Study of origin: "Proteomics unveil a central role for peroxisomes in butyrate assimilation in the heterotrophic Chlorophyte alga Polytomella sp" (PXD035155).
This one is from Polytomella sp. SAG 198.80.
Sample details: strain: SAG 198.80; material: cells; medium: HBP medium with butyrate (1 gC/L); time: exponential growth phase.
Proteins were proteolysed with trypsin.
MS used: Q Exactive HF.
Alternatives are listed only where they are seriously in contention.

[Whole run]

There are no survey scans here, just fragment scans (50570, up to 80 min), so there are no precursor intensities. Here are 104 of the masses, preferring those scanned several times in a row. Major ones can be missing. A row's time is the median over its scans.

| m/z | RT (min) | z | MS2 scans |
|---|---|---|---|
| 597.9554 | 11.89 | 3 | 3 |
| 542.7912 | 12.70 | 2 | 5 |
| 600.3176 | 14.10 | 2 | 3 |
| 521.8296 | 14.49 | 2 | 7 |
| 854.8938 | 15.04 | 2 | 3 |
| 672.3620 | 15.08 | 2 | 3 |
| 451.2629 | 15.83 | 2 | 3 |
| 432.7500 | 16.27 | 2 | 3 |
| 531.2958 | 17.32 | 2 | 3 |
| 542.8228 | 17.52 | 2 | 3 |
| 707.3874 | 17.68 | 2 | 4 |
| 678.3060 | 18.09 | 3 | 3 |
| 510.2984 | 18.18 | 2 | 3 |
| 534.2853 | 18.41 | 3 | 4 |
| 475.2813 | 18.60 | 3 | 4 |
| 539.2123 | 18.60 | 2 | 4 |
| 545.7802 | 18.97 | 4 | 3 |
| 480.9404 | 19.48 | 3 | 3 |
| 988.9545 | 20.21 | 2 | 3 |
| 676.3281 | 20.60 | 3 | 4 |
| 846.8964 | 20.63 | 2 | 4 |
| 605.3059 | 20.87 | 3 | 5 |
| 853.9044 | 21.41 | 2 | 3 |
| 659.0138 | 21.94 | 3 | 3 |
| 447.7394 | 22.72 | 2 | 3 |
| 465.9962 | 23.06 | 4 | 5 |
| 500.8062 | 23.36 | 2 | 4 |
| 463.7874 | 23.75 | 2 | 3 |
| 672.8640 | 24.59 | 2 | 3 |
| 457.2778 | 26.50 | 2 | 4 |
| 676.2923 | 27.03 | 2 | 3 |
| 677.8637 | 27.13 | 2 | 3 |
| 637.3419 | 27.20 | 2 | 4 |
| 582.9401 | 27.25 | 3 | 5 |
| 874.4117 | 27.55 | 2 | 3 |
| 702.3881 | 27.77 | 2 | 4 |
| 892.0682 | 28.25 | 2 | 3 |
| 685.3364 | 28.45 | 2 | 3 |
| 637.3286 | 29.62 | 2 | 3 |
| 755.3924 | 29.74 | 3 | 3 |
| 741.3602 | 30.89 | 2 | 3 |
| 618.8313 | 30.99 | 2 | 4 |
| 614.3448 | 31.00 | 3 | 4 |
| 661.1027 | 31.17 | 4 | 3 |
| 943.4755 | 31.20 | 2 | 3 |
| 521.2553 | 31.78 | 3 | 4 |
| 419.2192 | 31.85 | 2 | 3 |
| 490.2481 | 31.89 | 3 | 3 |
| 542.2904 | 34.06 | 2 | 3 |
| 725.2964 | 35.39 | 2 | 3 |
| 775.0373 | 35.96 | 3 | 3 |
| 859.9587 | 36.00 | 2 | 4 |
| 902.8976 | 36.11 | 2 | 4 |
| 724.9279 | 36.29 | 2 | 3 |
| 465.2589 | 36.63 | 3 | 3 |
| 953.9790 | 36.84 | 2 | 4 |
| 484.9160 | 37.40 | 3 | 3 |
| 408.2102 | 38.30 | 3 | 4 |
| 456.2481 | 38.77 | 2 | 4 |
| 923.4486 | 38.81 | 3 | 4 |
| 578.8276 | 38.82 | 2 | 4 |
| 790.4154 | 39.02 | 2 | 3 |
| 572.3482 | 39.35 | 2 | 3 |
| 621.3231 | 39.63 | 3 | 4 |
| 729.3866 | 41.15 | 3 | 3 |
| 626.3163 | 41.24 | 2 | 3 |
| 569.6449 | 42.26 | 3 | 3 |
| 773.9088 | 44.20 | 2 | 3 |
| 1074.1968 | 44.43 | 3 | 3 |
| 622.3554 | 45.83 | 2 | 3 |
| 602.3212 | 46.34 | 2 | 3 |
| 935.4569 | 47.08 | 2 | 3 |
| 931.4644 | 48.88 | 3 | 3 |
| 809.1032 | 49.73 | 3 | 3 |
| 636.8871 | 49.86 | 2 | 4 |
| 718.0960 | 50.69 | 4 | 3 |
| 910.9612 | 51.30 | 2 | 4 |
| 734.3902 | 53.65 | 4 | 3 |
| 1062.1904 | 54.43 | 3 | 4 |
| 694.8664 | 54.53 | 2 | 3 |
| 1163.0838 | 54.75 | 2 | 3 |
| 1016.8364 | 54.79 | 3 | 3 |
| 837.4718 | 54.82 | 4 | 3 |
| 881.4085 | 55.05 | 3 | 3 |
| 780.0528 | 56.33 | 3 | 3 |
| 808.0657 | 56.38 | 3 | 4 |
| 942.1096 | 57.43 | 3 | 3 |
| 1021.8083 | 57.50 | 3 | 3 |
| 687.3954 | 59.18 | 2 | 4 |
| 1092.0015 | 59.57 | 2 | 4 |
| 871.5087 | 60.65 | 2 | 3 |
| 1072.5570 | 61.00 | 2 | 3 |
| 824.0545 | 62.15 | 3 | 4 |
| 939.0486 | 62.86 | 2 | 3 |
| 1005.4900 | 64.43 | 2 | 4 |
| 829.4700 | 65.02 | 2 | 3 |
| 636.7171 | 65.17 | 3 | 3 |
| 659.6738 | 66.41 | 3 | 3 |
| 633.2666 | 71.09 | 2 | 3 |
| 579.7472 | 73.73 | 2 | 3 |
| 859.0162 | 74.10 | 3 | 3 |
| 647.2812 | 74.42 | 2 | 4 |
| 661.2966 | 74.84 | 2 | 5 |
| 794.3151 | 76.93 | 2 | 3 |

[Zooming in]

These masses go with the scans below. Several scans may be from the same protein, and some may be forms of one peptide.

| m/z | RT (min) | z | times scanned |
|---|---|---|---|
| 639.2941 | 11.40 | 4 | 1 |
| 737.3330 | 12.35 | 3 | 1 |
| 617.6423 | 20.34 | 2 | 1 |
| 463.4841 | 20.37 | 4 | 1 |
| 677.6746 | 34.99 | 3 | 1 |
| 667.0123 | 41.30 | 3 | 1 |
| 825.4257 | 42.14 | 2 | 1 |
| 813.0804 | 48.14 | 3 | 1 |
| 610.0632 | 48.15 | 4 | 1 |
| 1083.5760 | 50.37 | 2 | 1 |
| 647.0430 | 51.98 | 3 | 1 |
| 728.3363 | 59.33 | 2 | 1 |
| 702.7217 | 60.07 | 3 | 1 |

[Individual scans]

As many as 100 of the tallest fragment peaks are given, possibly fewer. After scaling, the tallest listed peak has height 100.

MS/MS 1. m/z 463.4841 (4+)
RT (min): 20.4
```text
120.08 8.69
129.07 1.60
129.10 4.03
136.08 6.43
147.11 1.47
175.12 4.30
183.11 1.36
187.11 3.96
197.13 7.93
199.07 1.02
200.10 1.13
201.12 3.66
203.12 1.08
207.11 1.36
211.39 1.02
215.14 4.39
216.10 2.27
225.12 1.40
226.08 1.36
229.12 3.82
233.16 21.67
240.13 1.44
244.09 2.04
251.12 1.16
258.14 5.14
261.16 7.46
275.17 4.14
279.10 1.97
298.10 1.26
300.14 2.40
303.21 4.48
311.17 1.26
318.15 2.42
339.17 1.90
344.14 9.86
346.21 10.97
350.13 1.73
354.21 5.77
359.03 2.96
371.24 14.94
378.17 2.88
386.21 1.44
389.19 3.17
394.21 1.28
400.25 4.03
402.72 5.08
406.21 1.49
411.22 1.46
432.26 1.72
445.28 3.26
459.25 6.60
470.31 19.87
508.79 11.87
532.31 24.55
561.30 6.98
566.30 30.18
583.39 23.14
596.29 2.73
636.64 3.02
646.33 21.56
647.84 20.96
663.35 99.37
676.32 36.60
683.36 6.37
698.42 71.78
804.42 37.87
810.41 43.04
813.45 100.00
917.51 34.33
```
Assignment: EINEAYDVLKDEEKR
Reliability: 0.99
Source protein: Uncharacterized protein (PPAR00522_LOCUS21770, A0A7S0VLS2, Polytomella parva)
Labelled peaks: y1 at 175.12, y2 at 303.21, y3 at 432.26, y4 at 561.30, y5 at 676.32, y6 at 804.42, y6^2 at 402.72, y7 at 917.51, y7^2 at 459.25, y8^2 at 508.79, y9^2 at 566.30, y10^2 at 647.84, y11^2 at 683.36, b2-18 at 225.12, b3-18 at 339.17, a2 at 215.14, internal-AYD at 350.13, internal-YDV at 378.17, imm. Y at 136.08

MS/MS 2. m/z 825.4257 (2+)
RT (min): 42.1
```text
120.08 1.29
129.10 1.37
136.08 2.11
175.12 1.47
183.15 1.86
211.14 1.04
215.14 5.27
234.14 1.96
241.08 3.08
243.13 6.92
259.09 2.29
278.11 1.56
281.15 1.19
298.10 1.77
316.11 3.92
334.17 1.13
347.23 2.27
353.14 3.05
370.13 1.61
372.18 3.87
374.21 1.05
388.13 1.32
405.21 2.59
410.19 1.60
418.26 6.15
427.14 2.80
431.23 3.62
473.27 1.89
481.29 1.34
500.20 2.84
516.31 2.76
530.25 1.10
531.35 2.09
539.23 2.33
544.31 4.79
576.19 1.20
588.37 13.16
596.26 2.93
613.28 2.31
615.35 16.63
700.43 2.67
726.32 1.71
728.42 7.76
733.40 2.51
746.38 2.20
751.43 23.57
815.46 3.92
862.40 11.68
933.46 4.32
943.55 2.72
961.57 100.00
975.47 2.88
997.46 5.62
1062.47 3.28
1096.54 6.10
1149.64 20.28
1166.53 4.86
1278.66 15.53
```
Assignment: IEEEGMPIYGLALSK
Reliability: 0.99
Source protein: Uncharacterized protein (PPAR00522_LOCUS21770, A0A7S0VLS2, Polytomella parva)
Labelled peaks: y2 at 234.14, y3 at 347.23, y4 at 418.26, y5 at 531.35, y6 at 588.37, y7 at 751.43, y9 at 961.57, y9^2 at 481.29, y11 at 1149.64, y12 at 1278.66, b2 at 243.13, b3 at 372.18, b9 at 1062.47, y1-18 at 129.10, a2 at 215.14, internal-PI-28 at 183.15, internal-PI at 211.14, internal-EE-18 at 241.08, internal-EE at 259.09, internal-EEG-18 at 298.10, internal-EEG at 316.11, internal-IYG at 334.17, internal-EEE-18 at 370.13, internal-PIY at 374.21, internal-EEE at 388.13, internal-YGLA at 405.21, internal-PIYG at 431.23, internal-PIYGL at 544.31, internal-PIYGLA at 615.35, imm. Y at 136.08

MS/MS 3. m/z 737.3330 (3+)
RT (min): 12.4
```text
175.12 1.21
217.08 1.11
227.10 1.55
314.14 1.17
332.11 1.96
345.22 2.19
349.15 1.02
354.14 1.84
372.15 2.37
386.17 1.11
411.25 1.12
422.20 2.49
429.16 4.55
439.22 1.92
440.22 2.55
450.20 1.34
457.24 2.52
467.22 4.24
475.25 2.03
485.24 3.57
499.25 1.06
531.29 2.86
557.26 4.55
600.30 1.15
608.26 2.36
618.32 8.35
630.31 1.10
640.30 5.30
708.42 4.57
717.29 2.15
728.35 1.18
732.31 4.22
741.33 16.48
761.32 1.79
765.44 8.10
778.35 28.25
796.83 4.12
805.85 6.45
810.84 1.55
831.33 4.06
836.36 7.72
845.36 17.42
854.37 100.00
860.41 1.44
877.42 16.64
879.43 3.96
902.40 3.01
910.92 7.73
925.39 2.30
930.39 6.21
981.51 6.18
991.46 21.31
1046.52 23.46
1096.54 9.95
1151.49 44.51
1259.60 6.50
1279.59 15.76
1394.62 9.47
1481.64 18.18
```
Assignment: GSGTSIPESDKC[Carbamidomethyl]NVC[Carbamidomethyl]SGEGLR
Reliability: 0.99
Source protein: Uncharacterized protein (PPAR00522_LOCUS21770, A0A7S0VLS2, Polytomella parva)
Labelled peaks: y1 at 175.12, y3 at 345.22, y5 at 531.29, y6 at 618.32, y7 at 778.35, y8 at 877.42, y9 at 991.46, y10 at 1151.49, y11 at 1279.59, y11^2 at 640.30, y12 at 1394.62, y13 at 1481.64, y13^2 at 741.33, y14^2 at 805.85, y15^2 at 854.37, y16^2 at 910.92, b7 at 600.30, b15^2 at 796.83, y4-17 at 457.24, y7-17 at 761.32, y13-18^2 at 732.31, y15-18^2 at 845.36, y16-17^2 at 902.40, b5-18 at 372.15, b6-18 at 485.24, internal-ES at 217.08, internal-PE at 227.10, internal-PES at 314.14, internal-ESD at 332.11, internal-PESD at 429.16, internal-PESDK at 557.26, internal-PESDKC[Carbamidomethyl] at 717.29

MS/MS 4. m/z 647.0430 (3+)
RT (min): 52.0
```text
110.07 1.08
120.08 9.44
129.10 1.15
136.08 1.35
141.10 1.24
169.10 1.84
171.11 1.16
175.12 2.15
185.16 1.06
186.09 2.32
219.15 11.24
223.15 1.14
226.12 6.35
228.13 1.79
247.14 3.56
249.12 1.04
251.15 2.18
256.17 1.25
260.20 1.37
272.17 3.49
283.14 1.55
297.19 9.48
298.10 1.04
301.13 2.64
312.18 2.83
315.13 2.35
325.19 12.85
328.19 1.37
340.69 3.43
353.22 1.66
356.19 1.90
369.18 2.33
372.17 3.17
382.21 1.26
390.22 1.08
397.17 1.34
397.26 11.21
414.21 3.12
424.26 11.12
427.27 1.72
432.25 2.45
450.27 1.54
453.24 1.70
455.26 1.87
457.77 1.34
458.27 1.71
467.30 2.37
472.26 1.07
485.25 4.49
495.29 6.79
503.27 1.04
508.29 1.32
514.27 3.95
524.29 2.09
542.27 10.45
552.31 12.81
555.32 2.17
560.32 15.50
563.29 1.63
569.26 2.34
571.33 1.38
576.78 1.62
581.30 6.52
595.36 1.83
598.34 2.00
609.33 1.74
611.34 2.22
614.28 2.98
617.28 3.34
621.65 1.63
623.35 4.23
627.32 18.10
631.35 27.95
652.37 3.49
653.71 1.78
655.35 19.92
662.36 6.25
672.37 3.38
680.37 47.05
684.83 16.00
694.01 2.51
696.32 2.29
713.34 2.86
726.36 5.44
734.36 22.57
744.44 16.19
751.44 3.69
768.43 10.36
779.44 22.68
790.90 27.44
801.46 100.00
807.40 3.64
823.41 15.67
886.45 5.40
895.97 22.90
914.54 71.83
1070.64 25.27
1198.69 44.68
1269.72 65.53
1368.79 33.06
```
Assignment: VFPAGVVAGAGVLGLAYHIK
Reliability: 0.99
Source protein: Transmembrane protein 14 (PPAR00522_LOCUS17973, A0A7S0YNV4, Polytomella parva)
Labelled peaks: y2 at 260.20, y3 at 397.26, y4 at 560.32, y5 at 631.35, y6 at 744.44, y7 at 801.46, y8 at 914.54, y8^2 at 457.77, y10 at 1070.64, y12 at 1198.69, y13 at 1269.72, y14 at 1368.79, b2 at 247.14, b5 at 472.26, b6 at 571.33, y1-18 at 129.10, b7-18 at 652.37, a2 at 219.15, internal-PA-28 at 141.10, internal-PA at 169.10, internal-VA at 171.11, internal-GAG at 186.09, internal-HI-28 at 223.15, internal-PAG at 226.12, internal-AGV at 228.13, internal-HI at 251.15, internal-GVV at 256.17, internal-YH at 301.13, internal-PAGV at 325.19, internal-AYH at 372.17, internal-PAGVV at 424.26, internal-LAYH at 485.25, internal-PAGVVA at 495.29, imm. H at 110.07, imm. F at 120.08, imm. Y at 136.08

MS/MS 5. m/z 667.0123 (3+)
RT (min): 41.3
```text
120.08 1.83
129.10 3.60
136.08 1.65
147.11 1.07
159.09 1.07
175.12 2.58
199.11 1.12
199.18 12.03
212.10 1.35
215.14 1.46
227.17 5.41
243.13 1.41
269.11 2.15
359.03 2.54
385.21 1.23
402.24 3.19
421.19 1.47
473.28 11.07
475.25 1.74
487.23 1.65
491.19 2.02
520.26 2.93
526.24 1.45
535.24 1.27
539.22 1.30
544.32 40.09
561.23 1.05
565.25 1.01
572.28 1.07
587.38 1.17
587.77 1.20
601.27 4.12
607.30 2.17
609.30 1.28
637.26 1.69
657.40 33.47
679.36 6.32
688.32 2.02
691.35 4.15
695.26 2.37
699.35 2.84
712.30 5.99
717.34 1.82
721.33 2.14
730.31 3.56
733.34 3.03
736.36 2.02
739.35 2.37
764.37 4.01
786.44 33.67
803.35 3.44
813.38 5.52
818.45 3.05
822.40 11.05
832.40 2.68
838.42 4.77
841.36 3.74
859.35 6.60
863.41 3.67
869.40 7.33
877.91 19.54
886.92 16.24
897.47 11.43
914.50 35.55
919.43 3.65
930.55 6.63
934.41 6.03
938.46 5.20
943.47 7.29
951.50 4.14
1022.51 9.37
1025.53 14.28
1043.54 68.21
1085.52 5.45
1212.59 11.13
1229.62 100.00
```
Assignment: LLENGDKWEQEIAANLR
Reliability: 0.99
Source protein: 4Fe-4S ferredoxin-type domain-containing protein (PPAR00522_LOCUS357, A0A7S0UQ60, Polytomella parva)
Labelled peaks: y1 at 175.12, y3 at 402.24, y4 at 473.28, y5 at 544.32, y6 at 657.40, y7 at 786.44, y8 at 914.50, y9 at 1043.54, y10 at 1229.62, y11^2 at 679.36, y14^2 at 822.40, y15^2 at 886.92, y16^2 at 943.47, b2 at 227.17, b9 at 1085.52, b10^2 at 607.30, y3-17 at 385.21, y8-17 at 897.47, y9-18 at 1025.53, y10-17 at 1212.59, y15-18^2 at 877.91, b8-18 at 938.46, a2 at 199.18, internal-LE-28 at 215.14, internal-LE at 243.13, internal-GDKW at 487.23, internal-KWEQ at 572.28, imm. W at 159.09

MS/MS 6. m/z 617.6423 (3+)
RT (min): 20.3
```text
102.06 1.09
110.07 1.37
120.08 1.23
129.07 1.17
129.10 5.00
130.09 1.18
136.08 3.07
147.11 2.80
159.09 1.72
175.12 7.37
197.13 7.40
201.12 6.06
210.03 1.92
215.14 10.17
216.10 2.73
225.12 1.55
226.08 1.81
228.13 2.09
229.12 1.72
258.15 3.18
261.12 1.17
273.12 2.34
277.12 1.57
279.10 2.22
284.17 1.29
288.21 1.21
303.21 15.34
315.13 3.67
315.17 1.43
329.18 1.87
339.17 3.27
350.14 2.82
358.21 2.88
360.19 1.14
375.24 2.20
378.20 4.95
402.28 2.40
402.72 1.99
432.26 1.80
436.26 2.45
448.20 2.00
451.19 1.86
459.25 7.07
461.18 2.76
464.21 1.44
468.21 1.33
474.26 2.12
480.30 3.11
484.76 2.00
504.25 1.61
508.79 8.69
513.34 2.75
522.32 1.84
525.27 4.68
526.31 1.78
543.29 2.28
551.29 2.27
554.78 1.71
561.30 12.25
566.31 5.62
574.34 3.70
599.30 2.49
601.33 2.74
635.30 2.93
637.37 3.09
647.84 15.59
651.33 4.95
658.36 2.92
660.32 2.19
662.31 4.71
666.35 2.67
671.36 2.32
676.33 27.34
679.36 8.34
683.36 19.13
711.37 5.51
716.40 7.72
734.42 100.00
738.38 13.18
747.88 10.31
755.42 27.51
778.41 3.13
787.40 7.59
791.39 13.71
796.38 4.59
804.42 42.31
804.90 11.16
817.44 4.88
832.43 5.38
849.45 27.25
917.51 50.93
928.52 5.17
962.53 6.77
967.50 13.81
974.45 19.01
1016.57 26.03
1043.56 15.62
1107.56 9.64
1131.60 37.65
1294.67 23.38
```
Same neutral mass as scan 1, in a different charge state and at about the same time. Recurring here: scan 1's y6, y6^2, y7, y7^2, y8^2, y9^2, y10^2 and y11^2.
Assignment: EINEAYDVLKDEEKR
Reliability: 0.99
Source protein: Uncharacterized protein (PPAR00522_LOCUS21770, A0A7S0VLS2, Polytomella parva)
Labelled peaks: y1 at 175.12, y2 at 303.21, y3 at 432.26, y4 at 561.30, y5 at 676.33, y6 at 804.42, y6^2 at 402.72, y7 at 917.51, y7^2 at 459.25, y8 at 1016.57, y8^2 at 508.79, y9 at 1131.60, y9^2 at 566.31, y10 at 1294.67, y10^2 at 647.84, y11^2 at 683.36, y12^2 at 747.88, y13^2 at 804.90, y4-18 at 543.29, y6-17 at 787.40, y13-17^2 at 796.38, b2-18 at 225.12, b3-18 at 339.17, b4-18 at 468.21, a1 at 102.06, a2 at 215.14, a3 at 329.18, internal-IN at 228.13, internal-EK at 258.15, internal-YD at 279.10, internal-NEA at 315.13, internal-AYD at 350.14, imm. Y at 136.08

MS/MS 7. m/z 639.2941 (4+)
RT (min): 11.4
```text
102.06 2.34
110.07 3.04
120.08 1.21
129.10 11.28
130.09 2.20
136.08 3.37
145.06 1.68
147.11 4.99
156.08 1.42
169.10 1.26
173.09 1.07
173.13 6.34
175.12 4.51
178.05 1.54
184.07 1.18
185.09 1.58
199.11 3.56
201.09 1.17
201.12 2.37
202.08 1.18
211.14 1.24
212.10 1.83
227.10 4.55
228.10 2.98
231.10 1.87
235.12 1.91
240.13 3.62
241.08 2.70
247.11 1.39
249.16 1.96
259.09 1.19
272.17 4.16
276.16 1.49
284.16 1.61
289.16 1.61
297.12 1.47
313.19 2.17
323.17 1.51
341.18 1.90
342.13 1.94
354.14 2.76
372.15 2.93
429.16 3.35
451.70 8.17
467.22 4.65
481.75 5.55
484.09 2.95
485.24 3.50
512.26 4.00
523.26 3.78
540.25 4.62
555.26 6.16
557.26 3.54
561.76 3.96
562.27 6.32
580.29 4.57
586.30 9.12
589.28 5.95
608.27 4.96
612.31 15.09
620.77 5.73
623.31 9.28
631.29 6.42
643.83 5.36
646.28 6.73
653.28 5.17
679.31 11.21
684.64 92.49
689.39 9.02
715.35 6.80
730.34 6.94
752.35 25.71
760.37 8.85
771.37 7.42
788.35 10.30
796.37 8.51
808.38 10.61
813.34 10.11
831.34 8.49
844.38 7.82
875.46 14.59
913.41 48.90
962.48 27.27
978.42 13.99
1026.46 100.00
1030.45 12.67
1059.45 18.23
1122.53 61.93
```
Compared with scan 3, the neutral mass is about 344.17 Da heavier. Moved by the same mass, divided by the ion's charge: scan 3's y3 to 689.39 (y6 here), y5 to 875.46 (y8 here), y6 to 962.48 (y9 here), y7 to 1122.53 (y10 here), y13^2 to 913.41 (y16^2 here).
Assignment: GSGTSIPESDKC[Carbamidomethyl]NVC[Carbamidomethyl]SGEGLRSEK
Reliability: 0.90
Source protein: Uncharacterized protein (PPAR00522_LOCUS21770, A0A7S0VLS2, Polytomella parva)
Labelled peaks: y1 at 147.11, y2 at 276.16, y6 at 689.39, y8 at 875.46, y9 at 962.48, y9^2 at 481.75, y10 at 1122.53, y10^2 at 561.76, y16^2 at 913.41, y18^2 at 1026.46, y18^3 at 684.64, b2 at 145.06, b3 at 202.08, y1-18 at 129.10, y1-17 at 130.09, y3-18^2 at 173.09, b3-18 at 184.07, b5-18 at 372.15, b6-18 at 485.24, b16-18^2 at 831.34, internal-SI-28 at 173.13, internal-PE-28 at 199.11, internal-SI at 201.12, internal-IP at 211.14, internal-PE at 227.10, internal-PESD at 429.16, internal-PESDK at 557.26, imm. E at 102.06

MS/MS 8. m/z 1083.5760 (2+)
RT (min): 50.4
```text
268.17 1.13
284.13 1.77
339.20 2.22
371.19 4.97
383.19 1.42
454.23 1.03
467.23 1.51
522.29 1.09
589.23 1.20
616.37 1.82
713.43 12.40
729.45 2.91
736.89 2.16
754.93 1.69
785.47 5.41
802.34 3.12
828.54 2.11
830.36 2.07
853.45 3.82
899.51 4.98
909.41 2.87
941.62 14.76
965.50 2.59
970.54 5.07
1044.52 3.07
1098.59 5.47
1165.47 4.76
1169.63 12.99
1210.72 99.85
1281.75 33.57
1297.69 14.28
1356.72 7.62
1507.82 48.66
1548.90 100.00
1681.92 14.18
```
Assignment: GEAGSSEPGLAPGDLVLTINIR
Reliability: 0.90
Source protein: Uncharacterized protein (PPAR00522_LOCUS21770, A0A7S0VLS2, Polytomella parva)
Labelled peaks: y5 at 616.37, y6 at 729.45, y7 at 828.54, y8 at 941.62, y11 at 1210.72, y12 at 1281.75, y15 at 1548.90, internal-PGL at 268.17, internal-PGLA at 339.20, internal-PGDL at 383.19

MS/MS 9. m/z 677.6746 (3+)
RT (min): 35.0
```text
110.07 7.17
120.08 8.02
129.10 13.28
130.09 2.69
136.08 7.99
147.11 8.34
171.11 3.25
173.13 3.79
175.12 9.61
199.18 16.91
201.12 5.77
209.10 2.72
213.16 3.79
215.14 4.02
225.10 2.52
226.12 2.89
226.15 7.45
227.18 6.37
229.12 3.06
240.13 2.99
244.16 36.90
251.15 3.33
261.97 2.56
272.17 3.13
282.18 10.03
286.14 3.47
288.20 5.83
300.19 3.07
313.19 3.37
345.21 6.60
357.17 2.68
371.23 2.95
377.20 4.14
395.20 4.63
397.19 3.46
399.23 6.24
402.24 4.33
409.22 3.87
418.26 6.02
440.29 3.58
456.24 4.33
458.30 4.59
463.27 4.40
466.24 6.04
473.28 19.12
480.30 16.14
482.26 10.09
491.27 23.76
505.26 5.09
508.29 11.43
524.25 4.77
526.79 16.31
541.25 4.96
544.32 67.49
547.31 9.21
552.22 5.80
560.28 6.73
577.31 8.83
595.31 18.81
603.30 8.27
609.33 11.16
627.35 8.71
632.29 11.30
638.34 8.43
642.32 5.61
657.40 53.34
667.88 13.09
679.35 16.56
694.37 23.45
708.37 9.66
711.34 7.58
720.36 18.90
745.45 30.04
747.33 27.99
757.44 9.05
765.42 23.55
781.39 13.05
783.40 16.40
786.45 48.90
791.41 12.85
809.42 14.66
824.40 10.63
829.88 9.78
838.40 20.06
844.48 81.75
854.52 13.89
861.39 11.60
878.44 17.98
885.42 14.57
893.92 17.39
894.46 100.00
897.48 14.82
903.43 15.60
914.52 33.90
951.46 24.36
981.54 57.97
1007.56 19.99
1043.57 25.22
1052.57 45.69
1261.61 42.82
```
Relative to scan 5, this peptide measures about 31.99 Da heavier. Recurring here: that scan's y1, y3, y4, y5, y6, y7, y8 and y9. Shifted by that mass, divided by the ion's charge: scan 5's y10 to 1261.61, y14^2 to 838.40.
Assignment: LLENGDKW[Dioxidation]EQEIAANLR
Reliability: 0.85
Source protein: 4Fe-4S ferredoxin-type domain-containing protein (PPAR00522_LOCUS357, A0A7S0UQ60, Polytomella parva)
Labelled peaks: y1 at 175.12, y2 at 288.20, y3 at 402.24, y4 at 473.28, y5 at 544.32, y6 at 657.40, y7 at 786.45, y8 at 914.52, y9 at 1043.57, y10 at 1261.61, y13^2 at 781.39, y14^2 at 838.40, b2 at 227.18, b6 at 642.32, y8-17 at 897.48, y14-17^2 at 829.88, y15-18^2 at 893.92, b7-17^2 at 377.20, a2 at 199.18

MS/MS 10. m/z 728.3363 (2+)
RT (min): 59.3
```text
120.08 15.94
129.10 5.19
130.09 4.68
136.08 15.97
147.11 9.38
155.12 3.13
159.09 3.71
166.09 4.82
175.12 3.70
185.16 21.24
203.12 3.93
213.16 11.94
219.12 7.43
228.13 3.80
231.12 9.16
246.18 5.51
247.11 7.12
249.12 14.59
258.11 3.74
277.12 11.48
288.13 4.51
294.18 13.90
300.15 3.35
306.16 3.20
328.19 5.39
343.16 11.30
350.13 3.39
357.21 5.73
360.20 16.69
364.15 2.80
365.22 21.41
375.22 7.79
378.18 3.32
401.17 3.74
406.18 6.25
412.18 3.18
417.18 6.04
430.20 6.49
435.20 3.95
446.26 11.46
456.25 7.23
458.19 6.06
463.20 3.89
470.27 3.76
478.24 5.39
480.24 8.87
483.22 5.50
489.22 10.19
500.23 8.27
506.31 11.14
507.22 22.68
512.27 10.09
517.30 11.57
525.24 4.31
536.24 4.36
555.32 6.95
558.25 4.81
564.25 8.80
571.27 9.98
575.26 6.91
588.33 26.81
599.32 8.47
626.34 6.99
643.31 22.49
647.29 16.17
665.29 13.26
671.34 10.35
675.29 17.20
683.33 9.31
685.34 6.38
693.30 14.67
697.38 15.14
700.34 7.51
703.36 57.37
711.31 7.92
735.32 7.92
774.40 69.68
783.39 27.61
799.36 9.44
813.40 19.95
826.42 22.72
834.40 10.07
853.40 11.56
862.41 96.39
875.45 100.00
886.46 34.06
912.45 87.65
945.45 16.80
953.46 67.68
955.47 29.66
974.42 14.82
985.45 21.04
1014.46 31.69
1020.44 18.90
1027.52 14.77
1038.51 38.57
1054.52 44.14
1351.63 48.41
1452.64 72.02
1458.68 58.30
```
Assignment: not identified

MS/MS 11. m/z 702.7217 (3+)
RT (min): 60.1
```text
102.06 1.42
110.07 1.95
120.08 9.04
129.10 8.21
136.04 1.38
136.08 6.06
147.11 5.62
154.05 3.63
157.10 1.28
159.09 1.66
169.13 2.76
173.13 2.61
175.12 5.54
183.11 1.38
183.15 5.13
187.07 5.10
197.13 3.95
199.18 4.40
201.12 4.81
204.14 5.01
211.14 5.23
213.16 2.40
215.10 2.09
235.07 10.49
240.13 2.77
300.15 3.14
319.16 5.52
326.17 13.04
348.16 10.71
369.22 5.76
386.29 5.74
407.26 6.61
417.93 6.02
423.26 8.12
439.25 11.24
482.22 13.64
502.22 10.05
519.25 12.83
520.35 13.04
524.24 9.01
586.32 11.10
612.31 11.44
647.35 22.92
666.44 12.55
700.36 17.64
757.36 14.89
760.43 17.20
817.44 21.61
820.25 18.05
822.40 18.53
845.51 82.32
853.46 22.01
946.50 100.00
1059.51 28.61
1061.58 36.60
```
Assignment: KLSGFNLGEVDTPLDLFIK
Reliability: 0.99
Source protein: MPN domain-containing protein (PPAR00522_LOCUS14595, A0A7S0V8A5, Polytomella parva)
Labelled peaks: y1 at 147.11, y3 at 407.26, y3^2 at 204.14, y4 at 520.35, y7 at 845.51, y7^2 at 423.26, y9 at 1061.58, b6 at 647.35, b7 at 760.43, b8 at 817.44, b9 at 946.50, y1-18 at 129.10, internal-LS-28 at 173.13, internal-LS-18 at 183.11, internal-PL-28 at 183.15, internal-GE at 187.07, internal-LS at 201.12, internal-PL at 211.14, internal-VD at 215.10, internal-LGE at 300.15, internal-PLD at 326.17, internal-PLDL at 439.25, internal-PLDLF at 586.32, imm. E at 102.06, imm. F at 120.08

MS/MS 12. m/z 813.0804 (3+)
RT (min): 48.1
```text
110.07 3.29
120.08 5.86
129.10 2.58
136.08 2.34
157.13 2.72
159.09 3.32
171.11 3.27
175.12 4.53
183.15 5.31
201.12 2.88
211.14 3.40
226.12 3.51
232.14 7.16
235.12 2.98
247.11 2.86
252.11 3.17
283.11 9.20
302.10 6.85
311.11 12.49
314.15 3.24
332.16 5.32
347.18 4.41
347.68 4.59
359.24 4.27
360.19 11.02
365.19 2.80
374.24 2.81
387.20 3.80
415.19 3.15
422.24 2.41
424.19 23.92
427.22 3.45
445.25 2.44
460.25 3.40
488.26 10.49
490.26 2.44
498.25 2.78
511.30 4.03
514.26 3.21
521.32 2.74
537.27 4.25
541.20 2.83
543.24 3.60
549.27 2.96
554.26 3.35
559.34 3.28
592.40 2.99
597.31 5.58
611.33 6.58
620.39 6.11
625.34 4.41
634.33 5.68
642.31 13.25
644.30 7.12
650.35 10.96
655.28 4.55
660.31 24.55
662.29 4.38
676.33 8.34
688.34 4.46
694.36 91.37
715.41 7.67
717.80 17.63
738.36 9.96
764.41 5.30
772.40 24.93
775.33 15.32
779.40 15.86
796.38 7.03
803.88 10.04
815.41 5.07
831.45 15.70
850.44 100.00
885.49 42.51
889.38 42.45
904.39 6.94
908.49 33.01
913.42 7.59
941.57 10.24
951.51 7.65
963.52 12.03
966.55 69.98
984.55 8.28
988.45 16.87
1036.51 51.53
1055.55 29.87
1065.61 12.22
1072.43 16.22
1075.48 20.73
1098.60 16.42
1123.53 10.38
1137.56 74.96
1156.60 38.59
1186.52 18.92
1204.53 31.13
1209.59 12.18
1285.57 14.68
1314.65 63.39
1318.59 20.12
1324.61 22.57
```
Assignment: HNLTLAEALC[Carbamidomethyl]GTTFTIPHLDGR
Reliability: 0.98
Source protein: Uncharacterized protein (PPAR00522_LOCUS21770, A0A7S0VLS2, Polytomella parva)
Labelled peaks: y1 at 175.12, y2 at 232.14, y4 at 460.25, y5 at 597.31, y6 at 694.36, y6^2 at 347.68, y8 at 908.49, y9 at 1055.55, y10 at 1156.60, b2 at 252.11, b3 at 365.19, b6 at 650.35, b7 at 779.40, b8 at 850.44, b9 at 963.52, b3-18 at 347.18, b21-17^2 at 1123.53, imm. H at 110.07, imm. F at 120.08

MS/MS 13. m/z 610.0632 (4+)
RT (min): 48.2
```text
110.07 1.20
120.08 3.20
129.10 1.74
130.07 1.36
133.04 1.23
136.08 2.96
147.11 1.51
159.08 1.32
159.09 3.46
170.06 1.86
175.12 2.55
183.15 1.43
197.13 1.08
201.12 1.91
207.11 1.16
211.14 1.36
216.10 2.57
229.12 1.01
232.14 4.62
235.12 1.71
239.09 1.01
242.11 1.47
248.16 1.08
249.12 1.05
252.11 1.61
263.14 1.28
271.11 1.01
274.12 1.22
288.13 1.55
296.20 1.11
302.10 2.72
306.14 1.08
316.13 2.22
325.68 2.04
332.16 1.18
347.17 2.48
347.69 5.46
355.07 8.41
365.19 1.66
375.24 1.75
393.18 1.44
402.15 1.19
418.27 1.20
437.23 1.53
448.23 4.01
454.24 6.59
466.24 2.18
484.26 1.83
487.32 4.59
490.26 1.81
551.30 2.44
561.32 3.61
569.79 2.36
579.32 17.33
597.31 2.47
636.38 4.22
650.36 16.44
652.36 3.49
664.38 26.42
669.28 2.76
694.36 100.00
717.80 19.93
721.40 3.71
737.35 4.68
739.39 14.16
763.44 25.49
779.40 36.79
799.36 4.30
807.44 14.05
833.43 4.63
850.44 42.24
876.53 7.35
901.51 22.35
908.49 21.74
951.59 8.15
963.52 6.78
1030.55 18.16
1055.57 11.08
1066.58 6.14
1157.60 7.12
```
The same neutral mass as scan 12, at another charge and at about the same time. The peaks in common include scan 12's b9, y1, y2, y5, y6, y6^2, y8 and y9.
Assignment: HNLTLAEALC[Carbamidomethyl]GTTFTIPHLDGR
Reliability: 0.99
Source protein: Uncharacterized protein (PPAR00522_LOCUS21770, A0A7S0VLS2, Polytomella parva)
Labelled peaks: y1 at 175.12, y2 at 232.14, y3 at 347.17, y5 at 597.31, y6 at 694.36, y6^2 at 347.69, y7 at 807.44, y8 at 908.49, y9 at 1055.57, b2 at 252.11, b3 at 365.19, b4 at 466.24, b5 at 579.32, b6 at 650.36, b6^2 at 325.68, b7 at 779.40, b8 at 850.44, b9 at 963.52, y10-18^2 at 569.79, b4-18 at 448.23, b5-18 at 561.32, b8-17 at 833.43, internal-GT at 159.08, internal-IP-28 at 183.15, internal-LD-28 at 201.12, internal-IP at 211.14, internal-LD at 229.12, internal-PH at 235.12, internal-TF at 249.12, internal-LC[Carbamidomethyl] at 274.12, imm. H at 110.07, imm. F at 120.08, imm. C(cam) at 133.04

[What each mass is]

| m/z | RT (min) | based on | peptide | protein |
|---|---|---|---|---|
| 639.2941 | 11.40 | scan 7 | GSGTSIPESDKC[Carbamidomethyl]NVC[Carbamidomethyl]SGEGLRSEK | Uncharacterized protein (A0A7S0VLS2) |
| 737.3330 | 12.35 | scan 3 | GSGTSIPESDKC[Carbamidomethyl]NVC[Carbamidomethyl]SGEGLR | Uncharacterized protein (A0A7S0VLS2) |
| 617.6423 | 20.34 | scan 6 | EINEAYDVLKDEEKR | Uncharacterized protein (A0A7S0VLS2) |
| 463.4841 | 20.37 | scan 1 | EINEAYDVLKDEEKR | Uncharacterized protein (A0A7S0VLS2) |
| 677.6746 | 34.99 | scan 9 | LLENGDKW[Dioxidation]EQEIAANLR | 4Fe-4S ferredoxin-type domain-containing protein (A0A7S0UQ60) |
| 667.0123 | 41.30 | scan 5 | LLENGDKWEQEIAANLR | 4Fe-4S ferredoxin-type domain-containing protein (A0A7S0UQ60) |
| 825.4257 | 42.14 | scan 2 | IEEEGMPIYGLALSK | Uncharacterized protein (A0A7S0VLS2) |
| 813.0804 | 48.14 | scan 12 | HNLTLAEALC[Carbamidomethyl]GTTFTIPHLDGR | Uncharacterized protein (A0A7S0VLS2) |
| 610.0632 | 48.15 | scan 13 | HNLTLAEALC[Carbamidomethyl]GTTFTIPHLDGR | Uncharacterized protein (A0A7S0VLS2) |
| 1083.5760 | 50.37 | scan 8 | GEAGSSEPGLAPGDLVLTINIR | Uncharacterized protein (A0A7S0VLS2) |
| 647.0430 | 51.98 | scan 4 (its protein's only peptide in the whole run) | VFPAGVVAGAGVLGLAYHIK | Transmembrane protein 14 (A0A7S0YNV4) (rests on one peptide) |
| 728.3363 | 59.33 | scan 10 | unknown | - |
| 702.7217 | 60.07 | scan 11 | KLSGFNLGEVDTPLDLFIK | MPN domain-containing protein (A0A7S0V8A5) |

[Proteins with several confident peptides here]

- Scans 1, 2, 3, 6, 7, 8, 12 and 13: 6 peptides of Uncharacterized protein (PPAR00522_LOCUS21770, A0A7S0VLS2, Polytomella parva). These scans cover residues 77-91, 213-236, 257-278, 294-315 and 335-349 of its 447 residues.